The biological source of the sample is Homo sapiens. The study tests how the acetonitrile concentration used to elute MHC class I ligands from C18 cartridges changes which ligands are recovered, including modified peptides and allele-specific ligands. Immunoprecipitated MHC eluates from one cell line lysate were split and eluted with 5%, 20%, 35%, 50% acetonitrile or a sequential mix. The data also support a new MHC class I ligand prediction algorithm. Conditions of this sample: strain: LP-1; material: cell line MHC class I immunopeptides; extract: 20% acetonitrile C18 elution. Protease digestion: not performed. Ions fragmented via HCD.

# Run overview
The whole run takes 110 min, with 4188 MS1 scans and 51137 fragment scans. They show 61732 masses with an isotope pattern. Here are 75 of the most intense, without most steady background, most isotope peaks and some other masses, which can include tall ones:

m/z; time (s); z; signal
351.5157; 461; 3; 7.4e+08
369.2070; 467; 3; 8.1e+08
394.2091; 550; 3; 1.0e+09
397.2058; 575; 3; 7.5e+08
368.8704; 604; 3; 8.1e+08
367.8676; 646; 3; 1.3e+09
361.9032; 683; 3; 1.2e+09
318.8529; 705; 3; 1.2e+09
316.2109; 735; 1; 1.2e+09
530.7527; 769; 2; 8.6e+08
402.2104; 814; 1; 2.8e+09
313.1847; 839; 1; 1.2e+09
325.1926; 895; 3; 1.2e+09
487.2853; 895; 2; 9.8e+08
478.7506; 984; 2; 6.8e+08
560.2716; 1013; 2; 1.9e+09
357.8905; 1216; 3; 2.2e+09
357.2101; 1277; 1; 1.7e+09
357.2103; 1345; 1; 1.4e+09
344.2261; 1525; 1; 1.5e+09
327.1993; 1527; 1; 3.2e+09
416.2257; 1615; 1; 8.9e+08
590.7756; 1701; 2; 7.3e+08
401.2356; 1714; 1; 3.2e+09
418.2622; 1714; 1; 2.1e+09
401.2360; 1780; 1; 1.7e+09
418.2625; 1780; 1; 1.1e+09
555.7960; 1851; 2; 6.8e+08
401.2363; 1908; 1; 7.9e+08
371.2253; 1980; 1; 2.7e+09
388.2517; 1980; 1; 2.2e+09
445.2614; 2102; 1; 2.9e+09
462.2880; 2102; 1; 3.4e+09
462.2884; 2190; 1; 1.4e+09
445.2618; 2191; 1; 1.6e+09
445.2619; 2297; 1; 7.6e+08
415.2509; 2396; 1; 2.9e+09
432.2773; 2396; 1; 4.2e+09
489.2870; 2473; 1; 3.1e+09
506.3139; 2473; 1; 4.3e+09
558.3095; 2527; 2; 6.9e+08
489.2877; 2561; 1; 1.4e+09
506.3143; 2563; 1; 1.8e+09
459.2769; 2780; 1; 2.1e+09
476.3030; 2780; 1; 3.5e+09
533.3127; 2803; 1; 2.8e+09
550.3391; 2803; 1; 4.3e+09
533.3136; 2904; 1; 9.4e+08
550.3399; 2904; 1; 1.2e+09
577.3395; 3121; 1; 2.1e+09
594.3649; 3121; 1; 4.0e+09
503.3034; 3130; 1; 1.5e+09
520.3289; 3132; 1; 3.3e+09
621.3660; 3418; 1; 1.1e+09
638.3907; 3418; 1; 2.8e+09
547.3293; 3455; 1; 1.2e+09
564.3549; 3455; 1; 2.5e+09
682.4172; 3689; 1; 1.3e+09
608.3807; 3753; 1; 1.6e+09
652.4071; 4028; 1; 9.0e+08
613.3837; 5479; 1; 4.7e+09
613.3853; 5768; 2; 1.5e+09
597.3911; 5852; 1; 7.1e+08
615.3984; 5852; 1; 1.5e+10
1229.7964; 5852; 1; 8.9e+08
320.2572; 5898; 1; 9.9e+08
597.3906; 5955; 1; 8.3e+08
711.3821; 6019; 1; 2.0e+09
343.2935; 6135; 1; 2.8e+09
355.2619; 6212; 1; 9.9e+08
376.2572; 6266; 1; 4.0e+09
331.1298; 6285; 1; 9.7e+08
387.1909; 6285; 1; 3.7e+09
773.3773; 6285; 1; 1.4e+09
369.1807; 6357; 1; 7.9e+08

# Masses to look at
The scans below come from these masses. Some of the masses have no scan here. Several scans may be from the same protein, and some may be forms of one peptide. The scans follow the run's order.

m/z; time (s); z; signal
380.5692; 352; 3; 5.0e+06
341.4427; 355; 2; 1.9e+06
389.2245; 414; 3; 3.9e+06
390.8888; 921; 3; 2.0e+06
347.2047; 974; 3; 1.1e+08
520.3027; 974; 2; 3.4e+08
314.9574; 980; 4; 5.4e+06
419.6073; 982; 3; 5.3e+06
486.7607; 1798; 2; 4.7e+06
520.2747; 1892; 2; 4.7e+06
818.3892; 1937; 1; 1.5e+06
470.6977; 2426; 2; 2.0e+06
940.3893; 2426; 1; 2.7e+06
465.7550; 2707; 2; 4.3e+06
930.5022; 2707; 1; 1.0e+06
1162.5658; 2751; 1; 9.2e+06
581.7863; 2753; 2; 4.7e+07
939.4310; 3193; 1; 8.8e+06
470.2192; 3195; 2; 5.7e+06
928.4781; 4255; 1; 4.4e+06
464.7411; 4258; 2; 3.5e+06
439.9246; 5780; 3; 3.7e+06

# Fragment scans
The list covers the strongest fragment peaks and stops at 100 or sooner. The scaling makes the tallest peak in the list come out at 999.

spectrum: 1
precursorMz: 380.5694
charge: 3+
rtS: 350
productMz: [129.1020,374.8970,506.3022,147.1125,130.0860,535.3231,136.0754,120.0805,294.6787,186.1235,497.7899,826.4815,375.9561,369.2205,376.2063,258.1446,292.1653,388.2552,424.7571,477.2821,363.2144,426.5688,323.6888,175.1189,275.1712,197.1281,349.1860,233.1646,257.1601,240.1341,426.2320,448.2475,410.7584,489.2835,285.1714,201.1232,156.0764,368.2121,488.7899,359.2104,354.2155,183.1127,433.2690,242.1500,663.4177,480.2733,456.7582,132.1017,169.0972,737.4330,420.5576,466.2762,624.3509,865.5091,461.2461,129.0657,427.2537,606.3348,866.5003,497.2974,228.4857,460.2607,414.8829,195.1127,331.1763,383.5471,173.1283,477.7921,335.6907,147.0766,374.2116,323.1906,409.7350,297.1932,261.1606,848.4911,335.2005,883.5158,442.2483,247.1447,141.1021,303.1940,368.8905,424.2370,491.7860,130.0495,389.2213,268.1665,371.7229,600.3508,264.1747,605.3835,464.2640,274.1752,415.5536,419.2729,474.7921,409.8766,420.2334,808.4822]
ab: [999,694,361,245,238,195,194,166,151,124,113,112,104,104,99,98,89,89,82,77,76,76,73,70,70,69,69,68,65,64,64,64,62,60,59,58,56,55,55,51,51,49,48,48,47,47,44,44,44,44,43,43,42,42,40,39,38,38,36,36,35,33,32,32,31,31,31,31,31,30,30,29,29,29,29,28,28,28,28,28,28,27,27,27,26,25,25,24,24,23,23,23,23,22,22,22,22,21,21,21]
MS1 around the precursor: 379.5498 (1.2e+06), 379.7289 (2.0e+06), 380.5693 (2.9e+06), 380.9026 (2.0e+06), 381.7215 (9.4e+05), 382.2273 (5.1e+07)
Suggested sequence: KGKYKFLQK (prob. 99%)
Protein: Microfibrillar-associated protein 1 (MFAP1, P55081)
Peak annotations:
mz,ion
120.0805,Imm-F
129.1020,y1-H2O
130.0860,y1-NH3
136.0754,Imm-Y
147.1125,y1
169.0972,b2-NH3
186.1235,b2
233.1646,internal FL-CO
242.1500,internal LQ
257.1601,y2-H2O
258.1446,y2-NH3
261.1606,internal FL
268.1665,y4²⁺
275.1712,y2
292.1653,internal KY
294.6787,b5-NH3²⁺
297.1932,b3-NH3
303.1940,b5²⁺
349.1860,internal GKY
368.2121,b6-NH3²⁺
374.8970,p-NH3³⁺
388.2552,y3
389.2213,internal FLQ
424.7571,b7-NH3²⁺
433.2690,b7²⁺
477.2821,b4
477.7921,y7²⁺
497.2974,b8²⁺
497.7899,y8-NH3²⁺
506.3022,y8²⁺
535.3231,y4
663.4177,y5
826.4815,y6

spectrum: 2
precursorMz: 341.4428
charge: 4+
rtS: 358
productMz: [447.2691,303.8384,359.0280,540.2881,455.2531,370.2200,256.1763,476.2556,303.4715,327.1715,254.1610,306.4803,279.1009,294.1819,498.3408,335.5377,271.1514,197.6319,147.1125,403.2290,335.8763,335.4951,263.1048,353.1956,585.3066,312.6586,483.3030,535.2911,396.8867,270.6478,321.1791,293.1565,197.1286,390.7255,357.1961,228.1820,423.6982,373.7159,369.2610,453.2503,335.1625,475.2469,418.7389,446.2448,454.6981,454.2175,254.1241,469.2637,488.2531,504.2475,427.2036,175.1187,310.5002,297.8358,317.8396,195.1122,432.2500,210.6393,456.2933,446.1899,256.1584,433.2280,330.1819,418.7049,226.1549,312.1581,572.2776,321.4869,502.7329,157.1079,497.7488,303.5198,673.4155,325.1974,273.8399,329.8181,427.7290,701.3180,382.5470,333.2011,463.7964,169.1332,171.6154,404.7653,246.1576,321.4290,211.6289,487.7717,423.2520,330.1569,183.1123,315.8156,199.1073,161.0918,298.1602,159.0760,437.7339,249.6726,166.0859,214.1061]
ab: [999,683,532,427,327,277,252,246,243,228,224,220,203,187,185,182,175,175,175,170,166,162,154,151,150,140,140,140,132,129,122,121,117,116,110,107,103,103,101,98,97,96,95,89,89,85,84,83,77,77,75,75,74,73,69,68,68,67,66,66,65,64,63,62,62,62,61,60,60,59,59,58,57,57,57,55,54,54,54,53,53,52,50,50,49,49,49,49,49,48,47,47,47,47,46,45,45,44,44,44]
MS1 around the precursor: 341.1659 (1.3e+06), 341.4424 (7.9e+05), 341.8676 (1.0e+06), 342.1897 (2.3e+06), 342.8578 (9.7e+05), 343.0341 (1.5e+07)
Suggested sequence: RVLEKRGDDFK (prob. 80%)
Protein: UBX domain-containing protein 4 (UBXN4, Q92575), if the peptide is right
Peak annotations:
mz,ion
147.1125,y1
228.1820,a2
256.1763,b2
294.1819,y2
357.1961,b9³⁺
369.2610,b3
433.2280,y7²⁺
469.2637,b8-NH3²⁺
497.7488,y8²⁺
535.2911,b9²⁺

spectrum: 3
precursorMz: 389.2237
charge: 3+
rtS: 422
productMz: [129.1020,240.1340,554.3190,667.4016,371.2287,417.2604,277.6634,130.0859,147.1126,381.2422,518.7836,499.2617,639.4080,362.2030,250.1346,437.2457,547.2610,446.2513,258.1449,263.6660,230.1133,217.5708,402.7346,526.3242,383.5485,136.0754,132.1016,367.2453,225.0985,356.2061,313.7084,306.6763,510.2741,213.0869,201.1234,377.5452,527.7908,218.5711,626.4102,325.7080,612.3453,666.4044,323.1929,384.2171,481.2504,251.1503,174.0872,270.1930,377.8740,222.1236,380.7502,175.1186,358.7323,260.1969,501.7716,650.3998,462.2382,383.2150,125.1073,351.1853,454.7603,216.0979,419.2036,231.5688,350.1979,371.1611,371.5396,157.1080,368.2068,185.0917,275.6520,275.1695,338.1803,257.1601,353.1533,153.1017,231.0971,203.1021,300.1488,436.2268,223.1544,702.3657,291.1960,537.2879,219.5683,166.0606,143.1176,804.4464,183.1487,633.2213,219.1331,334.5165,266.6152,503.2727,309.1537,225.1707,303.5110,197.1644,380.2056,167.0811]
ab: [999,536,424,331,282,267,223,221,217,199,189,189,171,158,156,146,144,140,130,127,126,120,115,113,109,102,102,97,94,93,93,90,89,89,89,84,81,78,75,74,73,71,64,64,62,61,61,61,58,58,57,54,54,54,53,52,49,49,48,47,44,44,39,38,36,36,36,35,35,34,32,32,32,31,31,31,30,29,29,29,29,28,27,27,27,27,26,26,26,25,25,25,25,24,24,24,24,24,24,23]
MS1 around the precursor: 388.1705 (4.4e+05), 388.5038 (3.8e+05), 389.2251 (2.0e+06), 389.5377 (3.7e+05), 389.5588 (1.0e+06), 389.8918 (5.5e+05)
Suggested sequence: RLFHLHSQK (prob. 99%)
Protein: Lymphocyte antigen 75 (LY75, O60449)
Peak annotations:
mz,ion
129.1020,y1-H2O
130.0859,y1-NH3
147.1126,y1
250.1346,y4²⁺
257.1601,y2-H2O
258.1449,y2-NH3
270.1930,b2
275.1695,y2
277.6634,b4²⁺
306.6763,y5²⁺
338.1803,internal LHS
353.1533,internal HSQ
362.2030,y3
383.5485,p-NH3³⁺
402.7346,b6²⁺
417.2604,b3
437.2457,b7-H2O²⁺
446.2513,b7²⁺
481.2504,y4-H2O
499.2617,y4
501.7716,b8-NH3²⁺
510.2741,b8²⁺
526.3242,a4
537.2879,b4-NH3
554.3190,b4
612.3453,y5
639.4080,a5
667.4016,b5

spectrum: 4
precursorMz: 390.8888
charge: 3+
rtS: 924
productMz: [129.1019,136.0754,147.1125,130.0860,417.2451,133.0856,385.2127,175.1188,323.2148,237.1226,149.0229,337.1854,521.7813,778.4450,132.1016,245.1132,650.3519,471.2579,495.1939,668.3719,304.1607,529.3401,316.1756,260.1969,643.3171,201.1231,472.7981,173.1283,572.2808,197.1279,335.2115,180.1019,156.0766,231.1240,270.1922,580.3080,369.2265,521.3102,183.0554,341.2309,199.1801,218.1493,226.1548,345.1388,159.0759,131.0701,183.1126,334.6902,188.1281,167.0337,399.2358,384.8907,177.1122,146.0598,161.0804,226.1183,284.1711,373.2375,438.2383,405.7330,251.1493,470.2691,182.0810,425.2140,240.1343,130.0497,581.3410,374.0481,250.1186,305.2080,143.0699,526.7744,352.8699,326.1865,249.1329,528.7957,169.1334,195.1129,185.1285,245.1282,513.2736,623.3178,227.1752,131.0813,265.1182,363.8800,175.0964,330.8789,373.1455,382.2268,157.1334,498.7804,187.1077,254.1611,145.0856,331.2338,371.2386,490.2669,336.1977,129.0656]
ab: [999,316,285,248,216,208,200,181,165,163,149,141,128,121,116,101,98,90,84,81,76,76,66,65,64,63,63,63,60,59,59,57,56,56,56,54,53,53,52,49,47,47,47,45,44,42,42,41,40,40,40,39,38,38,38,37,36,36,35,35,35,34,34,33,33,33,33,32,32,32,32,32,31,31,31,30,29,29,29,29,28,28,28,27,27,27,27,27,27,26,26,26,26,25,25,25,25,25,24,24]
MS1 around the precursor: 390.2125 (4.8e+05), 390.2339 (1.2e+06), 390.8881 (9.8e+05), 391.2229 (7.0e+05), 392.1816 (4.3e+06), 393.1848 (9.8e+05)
Suggested sequence: KTYKENFLK (prob. 99%)
Protein: Ubiquitin carboxyl-terminal hydrolase 39 (USP39, Q53GS9)
Peak annotations:
mz,ion
129.1019,y1-H2O
130.0860,y1-NH3
136.0754,Imm-Y
147.1125,y1
260.1969,y2
385.2127,p-NH3³⁺
471.2579,y7²⁺
513.2736,y8-NH3²⁺
521.3102,b4
521.7813,y8²⁺
650.3519,b5
778.4450,y6

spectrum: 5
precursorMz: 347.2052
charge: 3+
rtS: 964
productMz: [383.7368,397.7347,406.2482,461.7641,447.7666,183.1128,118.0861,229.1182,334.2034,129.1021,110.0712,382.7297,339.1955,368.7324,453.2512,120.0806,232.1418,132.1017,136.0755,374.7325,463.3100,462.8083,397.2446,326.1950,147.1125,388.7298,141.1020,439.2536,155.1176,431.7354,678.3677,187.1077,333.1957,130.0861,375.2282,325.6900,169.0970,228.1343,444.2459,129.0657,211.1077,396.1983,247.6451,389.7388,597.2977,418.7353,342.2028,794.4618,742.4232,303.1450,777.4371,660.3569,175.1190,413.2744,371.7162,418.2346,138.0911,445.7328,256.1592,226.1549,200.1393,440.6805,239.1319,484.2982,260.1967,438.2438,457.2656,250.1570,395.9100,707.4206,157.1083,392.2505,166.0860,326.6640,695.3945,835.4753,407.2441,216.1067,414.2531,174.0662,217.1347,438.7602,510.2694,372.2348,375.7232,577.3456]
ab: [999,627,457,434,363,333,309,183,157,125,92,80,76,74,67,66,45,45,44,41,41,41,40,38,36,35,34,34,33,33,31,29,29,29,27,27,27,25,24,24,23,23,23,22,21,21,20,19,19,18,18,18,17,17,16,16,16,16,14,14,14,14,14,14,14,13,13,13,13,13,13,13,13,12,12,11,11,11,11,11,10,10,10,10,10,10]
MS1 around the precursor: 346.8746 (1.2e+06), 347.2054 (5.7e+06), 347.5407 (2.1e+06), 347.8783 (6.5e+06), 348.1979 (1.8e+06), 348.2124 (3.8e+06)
Suggested sequence: RTRPPSVQV (prob. 98%)
Protein: HLA class II histocompatibility antigen, DM beta chain (HLA-DMB, P28068)
Peak annotations:
mz,ion
118.0861,y1
228.1343,y2-H2O
229.1182,y2-NH3
247.6451,b4-NH3²⁺
256.1592,b4²⁺
339.1955,b6-H2O²⁺
388.7298,b7-H2O²⁺
397.7347,b7²⁺
414.2531,b3
438.2438,internal RPPS
453.2512,b8-NH3²⁺
461.7641,b8²⁺
678.3677,b6-NH3
695.3945,b6
777.4371,b7-NH3
794.4618,b7

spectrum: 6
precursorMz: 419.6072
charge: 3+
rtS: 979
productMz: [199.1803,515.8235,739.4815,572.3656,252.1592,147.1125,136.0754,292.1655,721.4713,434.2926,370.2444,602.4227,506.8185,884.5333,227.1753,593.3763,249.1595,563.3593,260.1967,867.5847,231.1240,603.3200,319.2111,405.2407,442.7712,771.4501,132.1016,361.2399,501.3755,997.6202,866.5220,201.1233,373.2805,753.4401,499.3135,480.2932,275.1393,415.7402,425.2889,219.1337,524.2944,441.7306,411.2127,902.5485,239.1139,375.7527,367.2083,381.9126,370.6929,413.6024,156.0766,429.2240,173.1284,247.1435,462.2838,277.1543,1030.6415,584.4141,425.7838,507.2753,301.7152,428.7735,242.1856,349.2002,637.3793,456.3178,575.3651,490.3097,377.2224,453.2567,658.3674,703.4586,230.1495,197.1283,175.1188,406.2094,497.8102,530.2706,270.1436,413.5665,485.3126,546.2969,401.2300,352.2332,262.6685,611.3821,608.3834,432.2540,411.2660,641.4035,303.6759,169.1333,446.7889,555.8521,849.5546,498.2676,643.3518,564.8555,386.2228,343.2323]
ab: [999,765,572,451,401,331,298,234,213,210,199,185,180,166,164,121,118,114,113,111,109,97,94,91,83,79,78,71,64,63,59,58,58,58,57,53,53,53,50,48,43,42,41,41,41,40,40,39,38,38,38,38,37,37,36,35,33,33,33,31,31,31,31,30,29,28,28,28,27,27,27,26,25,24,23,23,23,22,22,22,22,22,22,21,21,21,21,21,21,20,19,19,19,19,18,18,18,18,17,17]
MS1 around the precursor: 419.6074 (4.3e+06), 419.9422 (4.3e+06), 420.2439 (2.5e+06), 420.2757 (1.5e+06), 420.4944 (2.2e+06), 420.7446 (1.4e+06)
Suggested sequence: LIYKHTKLLK (prob. 99%)
Protein: Small conductance calcium-activated potassium channel protein 3 (KCNN3, Q9UGI6)
Peak annotations:
mz,ion
136.0754,Imm-Y
147.1125,y1
199.1803,a2
227.1753,b2
230.1495,internal TK
239.1139,internal HT
242.1856,y2-H2O
249.1595,internal IY-CO
260.1967,y2
277.1543,internal IY
292.1655,internal YK
301.7152,y5²⁺
343.2323,internal TKL
349.2002,internal KHT-H2O
361.2399,y6-H2O²⁺
367.2083,internal KHT
370.2444,y6²⁺
373.2805,y3
381.9126,y9³⁺
413.6024,p-H2O³⁺
425.2889,y7-H2O²⁺
429.2240,internal YKH
434.2926,y7²⁺
442.7712,b7²⁺
456.3178,internal TKLL
480.2932,internal HTKL
490.3097,b8-H2O²⁺
499.3135,b8²⁺
501.3755,y4
506.8185,y8-H2O²⁺
515.8235,y8²⁺
530.2706,internal YKHT
555.8521,b9²⁺
563.3593,y9-H2O²⁺
572.3656,y9²⁺
584.4141,y5-H2O
602.4227,y5
637.3793,b5-H2O
721.4713,y6-H2O
739.4815,y6
866.5220,b7-H2O
867.5847,y7
884.5333,b7
997.6202,b8
1030.6415,y8

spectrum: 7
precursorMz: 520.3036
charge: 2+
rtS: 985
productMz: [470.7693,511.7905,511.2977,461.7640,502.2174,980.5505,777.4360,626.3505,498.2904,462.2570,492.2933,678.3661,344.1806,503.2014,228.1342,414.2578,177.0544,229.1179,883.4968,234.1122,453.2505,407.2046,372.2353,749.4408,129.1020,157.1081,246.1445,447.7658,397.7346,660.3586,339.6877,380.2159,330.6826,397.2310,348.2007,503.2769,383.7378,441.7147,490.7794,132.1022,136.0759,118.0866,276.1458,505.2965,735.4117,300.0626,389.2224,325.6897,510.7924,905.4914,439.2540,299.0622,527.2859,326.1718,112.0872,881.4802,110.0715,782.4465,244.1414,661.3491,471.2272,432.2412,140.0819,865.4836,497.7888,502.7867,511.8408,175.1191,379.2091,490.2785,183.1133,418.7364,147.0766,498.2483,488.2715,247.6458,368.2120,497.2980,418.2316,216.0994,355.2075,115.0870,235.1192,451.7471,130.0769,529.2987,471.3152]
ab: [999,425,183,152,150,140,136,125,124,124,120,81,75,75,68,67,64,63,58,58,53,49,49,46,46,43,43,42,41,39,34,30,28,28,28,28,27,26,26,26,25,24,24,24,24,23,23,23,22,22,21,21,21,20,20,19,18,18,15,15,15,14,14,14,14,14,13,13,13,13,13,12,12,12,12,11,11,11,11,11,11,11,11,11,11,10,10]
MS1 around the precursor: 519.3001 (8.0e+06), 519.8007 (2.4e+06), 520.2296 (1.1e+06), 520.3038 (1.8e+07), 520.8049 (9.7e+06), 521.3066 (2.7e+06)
The same neutral mass as scan 5, in a different charge state and at about the same time. Recurring here: scan 5's b3, b7²⁺, b8²⁺ and y1.
Suggested sequence: RTRPPSVQV (prob. 99%)
Protein: HLA class II histocompatibility antigen, DM beta chain (HLA-DMB, P28068)
Peak annotations:
mz,ion
112.0872,Imm-R-NH3
118.0866,y1
228.1342,y2-H2O
229.1179,y2-NH3
246.1445,y2
247.6458,b4-NH3²⁺
339.6877,b6-NH3²⁺
348.2007,b6²⁺
355.2075,internal TRP
389.2224,b7-NH3²⁺
397.2310,b3-NH3
397.7346,b7²⁺
414.2578,b3
432.2412,y4
453.2505,b8-NH3²⁺
461.7640,b8²⁺
511.2977,p-H2O²⁺
511.7905,p-NH3²⁺
529.2987,y5
626.3505,y6
678.3661,b6-NH3
777.4360,b7-NH3
782.4465,y7
865.4836,y8-H2O
883.4968,y8
905.4914,b8-NH3

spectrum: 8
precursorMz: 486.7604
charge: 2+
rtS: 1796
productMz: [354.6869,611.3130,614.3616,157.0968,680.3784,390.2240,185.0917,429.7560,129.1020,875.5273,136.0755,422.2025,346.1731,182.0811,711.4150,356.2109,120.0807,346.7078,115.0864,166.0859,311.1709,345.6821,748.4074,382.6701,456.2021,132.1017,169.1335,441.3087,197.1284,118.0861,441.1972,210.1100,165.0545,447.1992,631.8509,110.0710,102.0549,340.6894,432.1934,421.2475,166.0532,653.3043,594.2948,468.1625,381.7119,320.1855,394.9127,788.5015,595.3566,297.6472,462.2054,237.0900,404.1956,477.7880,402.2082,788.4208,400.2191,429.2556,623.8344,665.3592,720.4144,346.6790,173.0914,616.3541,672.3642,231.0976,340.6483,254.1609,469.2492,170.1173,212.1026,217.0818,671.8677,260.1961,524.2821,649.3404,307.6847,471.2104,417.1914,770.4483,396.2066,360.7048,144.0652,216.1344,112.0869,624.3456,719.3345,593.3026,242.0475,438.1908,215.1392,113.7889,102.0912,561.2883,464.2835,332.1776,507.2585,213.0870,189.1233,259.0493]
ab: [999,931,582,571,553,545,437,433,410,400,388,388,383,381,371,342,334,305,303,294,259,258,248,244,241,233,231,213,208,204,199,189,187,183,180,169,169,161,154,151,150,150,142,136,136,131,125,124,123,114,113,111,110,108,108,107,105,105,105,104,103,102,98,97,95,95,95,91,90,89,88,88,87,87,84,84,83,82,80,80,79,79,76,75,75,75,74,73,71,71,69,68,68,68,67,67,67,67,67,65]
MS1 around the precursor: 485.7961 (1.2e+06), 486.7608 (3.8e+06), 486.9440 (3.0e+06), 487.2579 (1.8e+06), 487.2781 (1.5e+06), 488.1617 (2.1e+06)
Suggested sequence: SPSKPNPVF (prob. 75%)
Protein: Nuclear respiratory factor 1 (NRF1, Q16656), if the peptide is right
Peak annotations:
mz,ion
120.0807,Imm-F
157.0968,a2
166.0859,y1
185.0917,b2
297.6472,b6-NH3²⁺
311.1709,internal NPV
345.6821,b7-H2O²⁺
346.1731,b7-NH3²⁺
354.6869,b7²⁺
400.2191,b4
524.2821,internal PSKPN
593.3026,b6-H2O
611.3130,b6

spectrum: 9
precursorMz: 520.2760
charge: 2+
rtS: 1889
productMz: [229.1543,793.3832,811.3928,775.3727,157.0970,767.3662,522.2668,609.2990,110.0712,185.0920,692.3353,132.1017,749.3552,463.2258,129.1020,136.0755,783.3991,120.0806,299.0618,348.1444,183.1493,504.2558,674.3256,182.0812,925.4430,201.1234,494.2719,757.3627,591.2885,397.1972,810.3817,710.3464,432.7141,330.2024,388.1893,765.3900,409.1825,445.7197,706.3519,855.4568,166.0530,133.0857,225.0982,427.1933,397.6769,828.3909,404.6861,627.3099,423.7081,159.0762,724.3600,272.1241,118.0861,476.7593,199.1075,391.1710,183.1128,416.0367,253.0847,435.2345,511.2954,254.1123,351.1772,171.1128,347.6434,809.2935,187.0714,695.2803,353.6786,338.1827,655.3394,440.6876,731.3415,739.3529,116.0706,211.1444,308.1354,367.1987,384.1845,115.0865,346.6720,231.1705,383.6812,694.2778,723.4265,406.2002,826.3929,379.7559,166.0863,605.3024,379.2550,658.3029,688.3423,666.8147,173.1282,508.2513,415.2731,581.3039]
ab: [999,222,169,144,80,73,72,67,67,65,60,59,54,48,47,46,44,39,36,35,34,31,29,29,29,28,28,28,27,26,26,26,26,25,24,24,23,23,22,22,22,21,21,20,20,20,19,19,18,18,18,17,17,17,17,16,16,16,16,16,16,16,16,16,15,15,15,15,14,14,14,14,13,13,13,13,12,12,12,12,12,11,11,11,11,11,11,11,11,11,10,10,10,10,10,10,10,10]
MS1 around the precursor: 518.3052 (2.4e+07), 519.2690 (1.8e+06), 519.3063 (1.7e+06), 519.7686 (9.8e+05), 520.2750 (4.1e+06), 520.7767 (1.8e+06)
Suggested sequence: SPSIHSTTPL (prob. 99%)
Protein: Runt-related transcription factor 2 (RUNX2, Q13950)
Peak annotations:
mz,ion
110.0712,Imm-H
132.1017,y1
157.0970,a2
171.1128,internal TP-CO
173.1282,internal SI-CO
183.1128,internal SI-H2O
185.0920,b2
199.1075,internal TP
201.1234,internal SI
211.1444,y2-H2O
225.0982,internal HS
229.1543,y2
254.1123,b3-H2O
272.1241,b3
330.2024,y3
338.1827,internal SIH
346.6720,b7-H2O²⁺
367.1987,b4-H2O
397.1972,b8-H2O²⁺
406.2002,b8²⁺
427.1933,internal HSTT
435.2345,internal PSIH
445.7197,b9-H2O²⁺
476.7593,y9²⁺
494.2719,a5
504.2558,b5-H2O
522.2668,b5
581.3039,a6
591.2885,b6-H2O
609.2990,b6
655.3394,y6
692.3353,b7-H2O
710.3464,b7
783.3991,a8
793.3832,b8-H2O
811.3928,b8
855.4568,y8

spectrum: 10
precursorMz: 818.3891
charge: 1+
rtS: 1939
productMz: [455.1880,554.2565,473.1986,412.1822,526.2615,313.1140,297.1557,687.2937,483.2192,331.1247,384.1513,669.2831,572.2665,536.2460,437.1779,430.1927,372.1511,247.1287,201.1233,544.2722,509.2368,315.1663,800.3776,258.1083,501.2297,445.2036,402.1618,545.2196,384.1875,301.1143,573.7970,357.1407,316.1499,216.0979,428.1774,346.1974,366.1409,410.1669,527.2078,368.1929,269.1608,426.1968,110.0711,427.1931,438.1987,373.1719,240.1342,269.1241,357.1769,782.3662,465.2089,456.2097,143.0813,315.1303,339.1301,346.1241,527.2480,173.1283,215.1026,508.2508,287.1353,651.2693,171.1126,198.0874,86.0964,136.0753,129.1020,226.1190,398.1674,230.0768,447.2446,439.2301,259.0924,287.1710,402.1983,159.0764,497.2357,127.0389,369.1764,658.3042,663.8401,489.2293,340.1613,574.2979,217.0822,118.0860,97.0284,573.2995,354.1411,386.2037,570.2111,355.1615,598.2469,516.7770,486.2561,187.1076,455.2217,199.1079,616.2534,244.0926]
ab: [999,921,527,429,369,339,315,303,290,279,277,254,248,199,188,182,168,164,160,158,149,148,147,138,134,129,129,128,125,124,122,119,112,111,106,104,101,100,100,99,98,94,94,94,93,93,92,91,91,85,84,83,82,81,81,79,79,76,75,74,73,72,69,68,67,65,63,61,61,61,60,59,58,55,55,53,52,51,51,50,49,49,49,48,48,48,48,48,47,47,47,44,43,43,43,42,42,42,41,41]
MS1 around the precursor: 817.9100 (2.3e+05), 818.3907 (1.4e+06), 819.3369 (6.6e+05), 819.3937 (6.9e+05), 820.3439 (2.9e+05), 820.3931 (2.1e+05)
Suggested sequence: AADGGTVDL (prob. 99%)
Protein: Golgi-resident adenosine 3',5'-bisphosphate 3'-phosphatase (BPNT2, Q9NX62)
Peak annotations:
mz,ion
86.0964,Imm-L/I
143.0813,b2
198.0874,internal GGT-H2O
216.0979,internal GGT
230.0768,internal DGG
244.0926,internal ADG
247.1287,y2
258.1083,b3
287.1353,a4
301.1143,internal ADGG
315.1303,b4
315.1663,internal GGTV
316.1499,internal TVD
331.1247,internal DGGT
346.1974,y3
354.1411,b5-H2O
372.1511,b5
373.1719,internal GTVD
445.2036,a6
447.2446,y4
455.1880,b6-H2O
473.1986,b6
486.2561,y5-H2O
544.2722,a7
554.2565,b7-H2O
572.2665,b7
658.3042,y7-H2O
669.2831,b8-H2O
687.2937,b8
800.3776,p-H2O

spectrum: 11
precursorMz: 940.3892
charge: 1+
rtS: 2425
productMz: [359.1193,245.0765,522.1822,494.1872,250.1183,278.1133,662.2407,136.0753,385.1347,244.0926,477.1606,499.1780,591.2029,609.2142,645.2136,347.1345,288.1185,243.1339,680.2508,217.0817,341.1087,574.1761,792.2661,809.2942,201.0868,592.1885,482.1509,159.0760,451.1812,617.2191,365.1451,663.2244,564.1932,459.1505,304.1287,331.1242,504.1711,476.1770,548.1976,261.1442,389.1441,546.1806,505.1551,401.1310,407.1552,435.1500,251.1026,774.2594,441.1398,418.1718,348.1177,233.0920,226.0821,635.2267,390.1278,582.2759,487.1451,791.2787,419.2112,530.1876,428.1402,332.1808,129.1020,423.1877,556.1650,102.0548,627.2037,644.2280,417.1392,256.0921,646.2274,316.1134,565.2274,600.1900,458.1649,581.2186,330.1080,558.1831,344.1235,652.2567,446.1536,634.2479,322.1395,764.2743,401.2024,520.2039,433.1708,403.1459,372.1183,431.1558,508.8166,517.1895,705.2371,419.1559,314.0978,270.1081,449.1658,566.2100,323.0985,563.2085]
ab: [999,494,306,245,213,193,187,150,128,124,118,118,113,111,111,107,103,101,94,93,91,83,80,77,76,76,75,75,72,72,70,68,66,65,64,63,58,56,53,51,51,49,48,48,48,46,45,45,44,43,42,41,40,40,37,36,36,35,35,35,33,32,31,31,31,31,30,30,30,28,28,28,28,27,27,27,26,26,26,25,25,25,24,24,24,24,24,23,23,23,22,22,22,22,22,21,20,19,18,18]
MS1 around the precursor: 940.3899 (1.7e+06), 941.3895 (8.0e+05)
Suggested sequence: DENYSAEL (prob. 99%)
Protein: Runt-related transcription factor 2 (RUNX2, Q13950) (or a close relative)
Peak annotations:
mz,ion
102.0548,Imm-E
136.0753,Imm-Y
159.0760,internal SA
201.0868,internal AE
217.0817,a2
226.0821,internal EN-H2O
233.0920,internal YS-H2O
243.1339,y2-H2O
244.0926,internal EN
245.0765,b2
250.1183,internal NY-CO
251.1026,internal YS
261.1442,y2
270.1081,internal SAE-H2O
278.1133,internal NY
288.1185,internal SAE
304.1287,internal YSA-H2O
322.1395,internal YSA
331.1242,a3
332.1808,y3
347.1345,internal NYS-H2O
359.1193,b3
365.1451,internal NYS
389.1441,internal ENY-H2O
401.2024,y4-H2O
407.1552,internal ENY
419.2112,y4
451.1812,internal YSAE
494.1872,a4
504.1711,b4-H2O
505.1551,b4-NH3
522.1822,b4
581.2186,a5
582.2759,y5
591.2029,b5-H2O
592.1885,b5-NH3
609.2142,b5
652.2567,a6
662.2407,b6-H2O
663.2244,b6-NH3
680.2508,b6
791.2787,b7-H2O
792.2661,b7-NH3
809.2942,b7

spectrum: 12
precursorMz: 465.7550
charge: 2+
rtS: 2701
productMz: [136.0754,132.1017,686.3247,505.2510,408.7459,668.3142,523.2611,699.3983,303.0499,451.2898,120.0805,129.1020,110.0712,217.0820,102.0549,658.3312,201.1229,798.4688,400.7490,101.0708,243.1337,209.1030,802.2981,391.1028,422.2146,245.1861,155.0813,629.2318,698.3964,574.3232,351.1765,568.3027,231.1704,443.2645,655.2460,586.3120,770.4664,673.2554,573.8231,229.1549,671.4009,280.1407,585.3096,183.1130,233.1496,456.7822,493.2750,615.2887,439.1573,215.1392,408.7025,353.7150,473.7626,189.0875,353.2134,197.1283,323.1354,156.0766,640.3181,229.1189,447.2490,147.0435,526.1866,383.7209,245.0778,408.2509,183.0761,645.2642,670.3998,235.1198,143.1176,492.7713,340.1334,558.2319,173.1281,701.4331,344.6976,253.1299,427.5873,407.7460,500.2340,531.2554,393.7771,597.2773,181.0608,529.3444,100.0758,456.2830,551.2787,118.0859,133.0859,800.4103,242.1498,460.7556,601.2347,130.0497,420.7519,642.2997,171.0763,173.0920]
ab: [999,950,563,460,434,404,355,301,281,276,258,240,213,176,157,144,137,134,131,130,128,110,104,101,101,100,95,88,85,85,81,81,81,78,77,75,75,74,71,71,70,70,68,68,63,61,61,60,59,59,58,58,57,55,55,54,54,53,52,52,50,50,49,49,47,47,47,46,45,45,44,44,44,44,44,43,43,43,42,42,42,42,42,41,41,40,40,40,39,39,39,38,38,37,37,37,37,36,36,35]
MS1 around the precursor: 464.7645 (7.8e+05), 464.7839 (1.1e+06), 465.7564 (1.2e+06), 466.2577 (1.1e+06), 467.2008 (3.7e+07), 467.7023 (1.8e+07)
Suggested sequence: HAAAATYIL (prob. 99%)
Protein: COMM domain-containing protein 3 (COMMD3, Q9UBI1)
Peak annotations:
mz,ion
110.0712,Imm-H
132.1017,y1
136.0754,Imm-Y
209.1030,b2
245.1861,y2
253.1299,b6-H2O²⁺
280.1407,b3
351.1765,b4
408.2509,y3
422.2146,b5
505.2510,b6-H2O
523.2611,b6
658.3312,a7
668.3142,b7-H2O
686.3247,b7

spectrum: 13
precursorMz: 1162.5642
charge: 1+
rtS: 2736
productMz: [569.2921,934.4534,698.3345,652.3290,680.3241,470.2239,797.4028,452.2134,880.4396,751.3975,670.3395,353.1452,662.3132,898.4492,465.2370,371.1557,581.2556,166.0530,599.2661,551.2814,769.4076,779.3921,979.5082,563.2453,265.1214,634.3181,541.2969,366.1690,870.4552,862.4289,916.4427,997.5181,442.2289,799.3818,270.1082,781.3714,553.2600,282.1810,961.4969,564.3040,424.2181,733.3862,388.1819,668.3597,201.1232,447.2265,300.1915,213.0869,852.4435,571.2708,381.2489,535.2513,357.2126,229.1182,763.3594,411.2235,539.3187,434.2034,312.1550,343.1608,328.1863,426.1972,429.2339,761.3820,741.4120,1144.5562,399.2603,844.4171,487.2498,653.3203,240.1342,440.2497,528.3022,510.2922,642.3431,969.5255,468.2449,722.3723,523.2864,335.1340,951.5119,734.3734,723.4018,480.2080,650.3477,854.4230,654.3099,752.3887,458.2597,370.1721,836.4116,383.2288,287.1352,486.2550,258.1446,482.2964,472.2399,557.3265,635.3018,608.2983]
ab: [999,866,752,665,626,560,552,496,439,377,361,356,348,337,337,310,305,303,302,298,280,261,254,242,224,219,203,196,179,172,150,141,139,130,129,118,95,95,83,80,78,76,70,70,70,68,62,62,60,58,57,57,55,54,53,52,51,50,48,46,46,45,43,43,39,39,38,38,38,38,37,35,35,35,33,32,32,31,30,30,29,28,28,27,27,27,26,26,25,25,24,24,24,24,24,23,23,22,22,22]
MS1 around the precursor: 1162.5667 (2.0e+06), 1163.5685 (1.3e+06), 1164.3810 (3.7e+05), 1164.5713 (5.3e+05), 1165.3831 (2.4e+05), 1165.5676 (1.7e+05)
Suggested sequence: EVPDGTVVTVM(ox) (prob. 99%)
Protein: Runt-related transcription factor 2 (RUNX2, Q13950)
Peak annotations:
mz,ion
166.0530,y1
201.1232,a2
213.0869,internal PD
229.1182,b2
240.1342,internal GTV-H2O
258.1446,internal GTV
265.1214,y2
270.1082,internal PDG
282.1810,internal TVV-H2O
300.1915,internal TVV
312.1550,internal VPD
357.2126,internal GTVV
366.1690,y3
371.1557,internal PDGT
399.2603,internal VVTV
447.2265,y4-H2O
465.2370,y4
470.2239,internal PDGTV
480.2080,b5-H2O
564.3040,y5
569.2921,internal PDGTVV
571.2708,a6
581.2556,b6-H2O
599.2661,b6
670.3395,a7
680.3241,b7-H2O
698.3345,b7
722.3723,y7
769.4076,a8
779.3921,b8-H2O
797.4028,b8
870.4552,a9
880.4396,b9-H2O
898.4492,b9
916.4427,y9-H2O
934.4534,y9
969.5255,a10
979.5082,b10-H2O
997.5181,b10
1144.5562,p-H2O

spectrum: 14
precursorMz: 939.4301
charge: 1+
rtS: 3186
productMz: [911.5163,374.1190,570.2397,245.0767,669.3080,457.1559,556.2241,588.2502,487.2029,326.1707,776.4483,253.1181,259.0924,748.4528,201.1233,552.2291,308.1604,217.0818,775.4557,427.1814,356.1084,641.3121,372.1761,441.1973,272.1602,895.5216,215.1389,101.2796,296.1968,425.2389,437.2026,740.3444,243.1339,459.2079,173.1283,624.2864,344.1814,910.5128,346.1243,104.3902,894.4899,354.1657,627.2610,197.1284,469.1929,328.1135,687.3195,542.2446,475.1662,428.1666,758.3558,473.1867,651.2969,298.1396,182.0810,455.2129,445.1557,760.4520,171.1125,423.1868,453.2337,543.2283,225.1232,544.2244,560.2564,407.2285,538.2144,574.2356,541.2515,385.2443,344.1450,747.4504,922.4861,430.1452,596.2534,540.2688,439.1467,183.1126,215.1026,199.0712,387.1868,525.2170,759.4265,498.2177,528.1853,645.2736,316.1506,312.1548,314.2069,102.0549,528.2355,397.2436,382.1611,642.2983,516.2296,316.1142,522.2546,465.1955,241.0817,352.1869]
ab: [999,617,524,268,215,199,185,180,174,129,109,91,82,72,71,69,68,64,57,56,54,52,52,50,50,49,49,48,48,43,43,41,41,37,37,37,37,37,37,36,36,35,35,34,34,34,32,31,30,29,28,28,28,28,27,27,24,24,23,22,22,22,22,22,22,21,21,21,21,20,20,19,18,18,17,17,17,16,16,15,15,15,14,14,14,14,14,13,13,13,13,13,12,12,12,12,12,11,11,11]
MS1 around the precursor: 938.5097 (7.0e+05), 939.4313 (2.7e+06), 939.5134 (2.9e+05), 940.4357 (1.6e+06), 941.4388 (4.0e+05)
Suggested sequence: DEELTVAY (prob. 99%)
Protein: Histone-lysine N-methyltransferase SETD7 (SETD7, Q8WTS6)
Peak annotations:
mz,ion
102.0549,Imm-E
182.0810,y1
217.0818,a2
245.0767,b2
253.1181,y2
272.1602,internal TVA
296.1968,internal LTV-H2O
314.2069,internal LTV
326.1707,internal ELT-H2O
344.1814,internal ELT
346.1243,a3
352.1869,y3
354.1657,internal EEL-H2O
372.1761,internal EEL
374.1190,b3
385.2443,internal LTVA
453.2337,y4
459.2079,a4
469.1929,b4-H2O
487.2029,b4
560.2564,a5
570.2397,b5-H2O
588.2502,b5
669.3080,b6-H2O
687.3195,b6
740.3444,b7-H2O
758.3558,b7

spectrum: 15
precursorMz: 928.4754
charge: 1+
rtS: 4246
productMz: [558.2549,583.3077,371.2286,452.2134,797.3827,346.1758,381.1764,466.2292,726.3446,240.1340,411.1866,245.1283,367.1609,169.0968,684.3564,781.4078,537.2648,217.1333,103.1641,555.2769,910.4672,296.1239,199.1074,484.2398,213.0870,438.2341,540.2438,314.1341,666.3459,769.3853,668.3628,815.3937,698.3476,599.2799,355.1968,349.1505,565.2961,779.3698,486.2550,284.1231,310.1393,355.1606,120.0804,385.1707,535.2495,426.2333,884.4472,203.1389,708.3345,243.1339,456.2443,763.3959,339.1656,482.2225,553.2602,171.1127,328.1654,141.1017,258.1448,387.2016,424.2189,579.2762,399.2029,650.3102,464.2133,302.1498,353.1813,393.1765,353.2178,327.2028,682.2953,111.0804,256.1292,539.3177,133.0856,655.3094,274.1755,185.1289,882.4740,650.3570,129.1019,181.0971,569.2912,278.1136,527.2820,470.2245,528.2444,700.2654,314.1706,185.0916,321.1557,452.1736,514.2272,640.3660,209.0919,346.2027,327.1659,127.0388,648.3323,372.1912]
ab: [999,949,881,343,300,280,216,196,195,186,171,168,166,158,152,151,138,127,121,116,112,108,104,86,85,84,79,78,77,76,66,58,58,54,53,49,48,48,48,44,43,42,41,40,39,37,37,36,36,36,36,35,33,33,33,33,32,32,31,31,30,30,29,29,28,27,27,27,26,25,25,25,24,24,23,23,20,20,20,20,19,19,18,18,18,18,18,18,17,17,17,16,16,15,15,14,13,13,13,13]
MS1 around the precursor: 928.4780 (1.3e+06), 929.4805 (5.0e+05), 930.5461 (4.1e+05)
Suggested sequence: FPTPDPAAL (prob. 99%)
Protein: Histone acetyltransferase p300 (EP300, Q09472) (or a close relative)
Peak annotations:
mz,ion
120.0804,Imm-F
141.1017,internal PA-CO
169.0968,internal PA
171.1127,internal PT-CO
181.0971,internal PT-H2O
185.0916,internal PD-CO
185.1289,y2-H2O
199.1074,internal PT
203.1389,y2
213.0870,internal PD
217.1333,a2
240.1340,internal PAA
245.1283,b2
274.1755,y3
284.1231,internal DPA
296.1239,internal TPD-H2O
310.1393,internal PDP
314.1341,internal TPD
346.1758,b3
353.2178,y4-H2O
355.1606,internal DPAA
371.2286,y4
381.1764,internal PDPA
411.1866,internal PTPD
452.2134,internal PDPAA
486.2550,y5
540.2438,b5-H2O
558.2549,b5
565.2961,y6-H2O
579.2762,internal PTPDPA
583.3077,y6
655.3094,b6
666.3459,y7-H2O
684.3564,y7
698.3476,a7
708.3345,b7-H2O
726.3446,b7
763.3959,y8-H2O
769.3853,a8
779.3698,b8-H2O
781.4078,y8
797.3827,b8
910.4672,p-H2O

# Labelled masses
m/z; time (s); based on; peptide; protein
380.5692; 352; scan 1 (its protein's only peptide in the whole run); KGKYKFLQK; MFAP1 (rests on one peptide)
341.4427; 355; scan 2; RVLEKRGDDFK (uncertain); UBXN4, if the peptide is right
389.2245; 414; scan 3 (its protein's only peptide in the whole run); RLFHLHSQK; LY75 (rests on one peptide)
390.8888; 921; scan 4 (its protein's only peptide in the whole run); KTYKENFLK; USP39 (rests on one peptide)
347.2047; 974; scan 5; RTRPPSVQV; HLA-DMB
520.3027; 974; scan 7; RTRPPSVQV; HLA-DMB
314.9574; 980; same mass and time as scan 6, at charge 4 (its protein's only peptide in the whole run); LIYKHTKLLK; KCNN3 (rests on one peptide)
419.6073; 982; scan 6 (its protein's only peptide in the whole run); LIYKHTKLLK; KCNN3 (rests on one peptide)
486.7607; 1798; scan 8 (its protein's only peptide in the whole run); SPSKPNPVF (uncertain); NRF1, if the peptide is right (rests on one peptide)
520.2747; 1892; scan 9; SPSIHSTTPL; RUNX2
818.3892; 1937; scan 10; AADGGTVDL; BPNT2
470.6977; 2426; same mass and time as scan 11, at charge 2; DENYSAEL; RUNX2 (or a close relative)
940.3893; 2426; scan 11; DENYSAEL; RUNX2 (or a close relative)
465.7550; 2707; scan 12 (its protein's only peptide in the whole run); HAAAATYIL; COMMD3 (rests on one peptide)
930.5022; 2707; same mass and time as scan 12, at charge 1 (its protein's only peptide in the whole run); HAAAATYIL; COMMD3 (rests on one peptide)
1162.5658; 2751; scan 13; EVPDGTVVTVM(ox); RUNX2
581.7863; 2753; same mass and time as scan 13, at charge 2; EVPDGTVVTVM(ox); RUNX2
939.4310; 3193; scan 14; DEELTVAY; SETD7
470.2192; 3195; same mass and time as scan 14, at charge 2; DEELTVAY; SETD7
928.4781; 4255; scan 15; FPTPDPAAL; EP300 (or a close relative)
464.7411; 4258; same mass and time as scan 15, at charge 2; FPTPDPAAL; EP300 (or a close relative)
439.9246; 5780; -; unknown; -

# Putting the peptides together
- Scans 9, 11 and 13: 3 peptides of Runt-related transcription factor 2 (RUNX2, Q13950). These scans cover residues 147-157, 161-168 and 312-321 of its 521 residues. 1 of the peptides could also come from a close relative.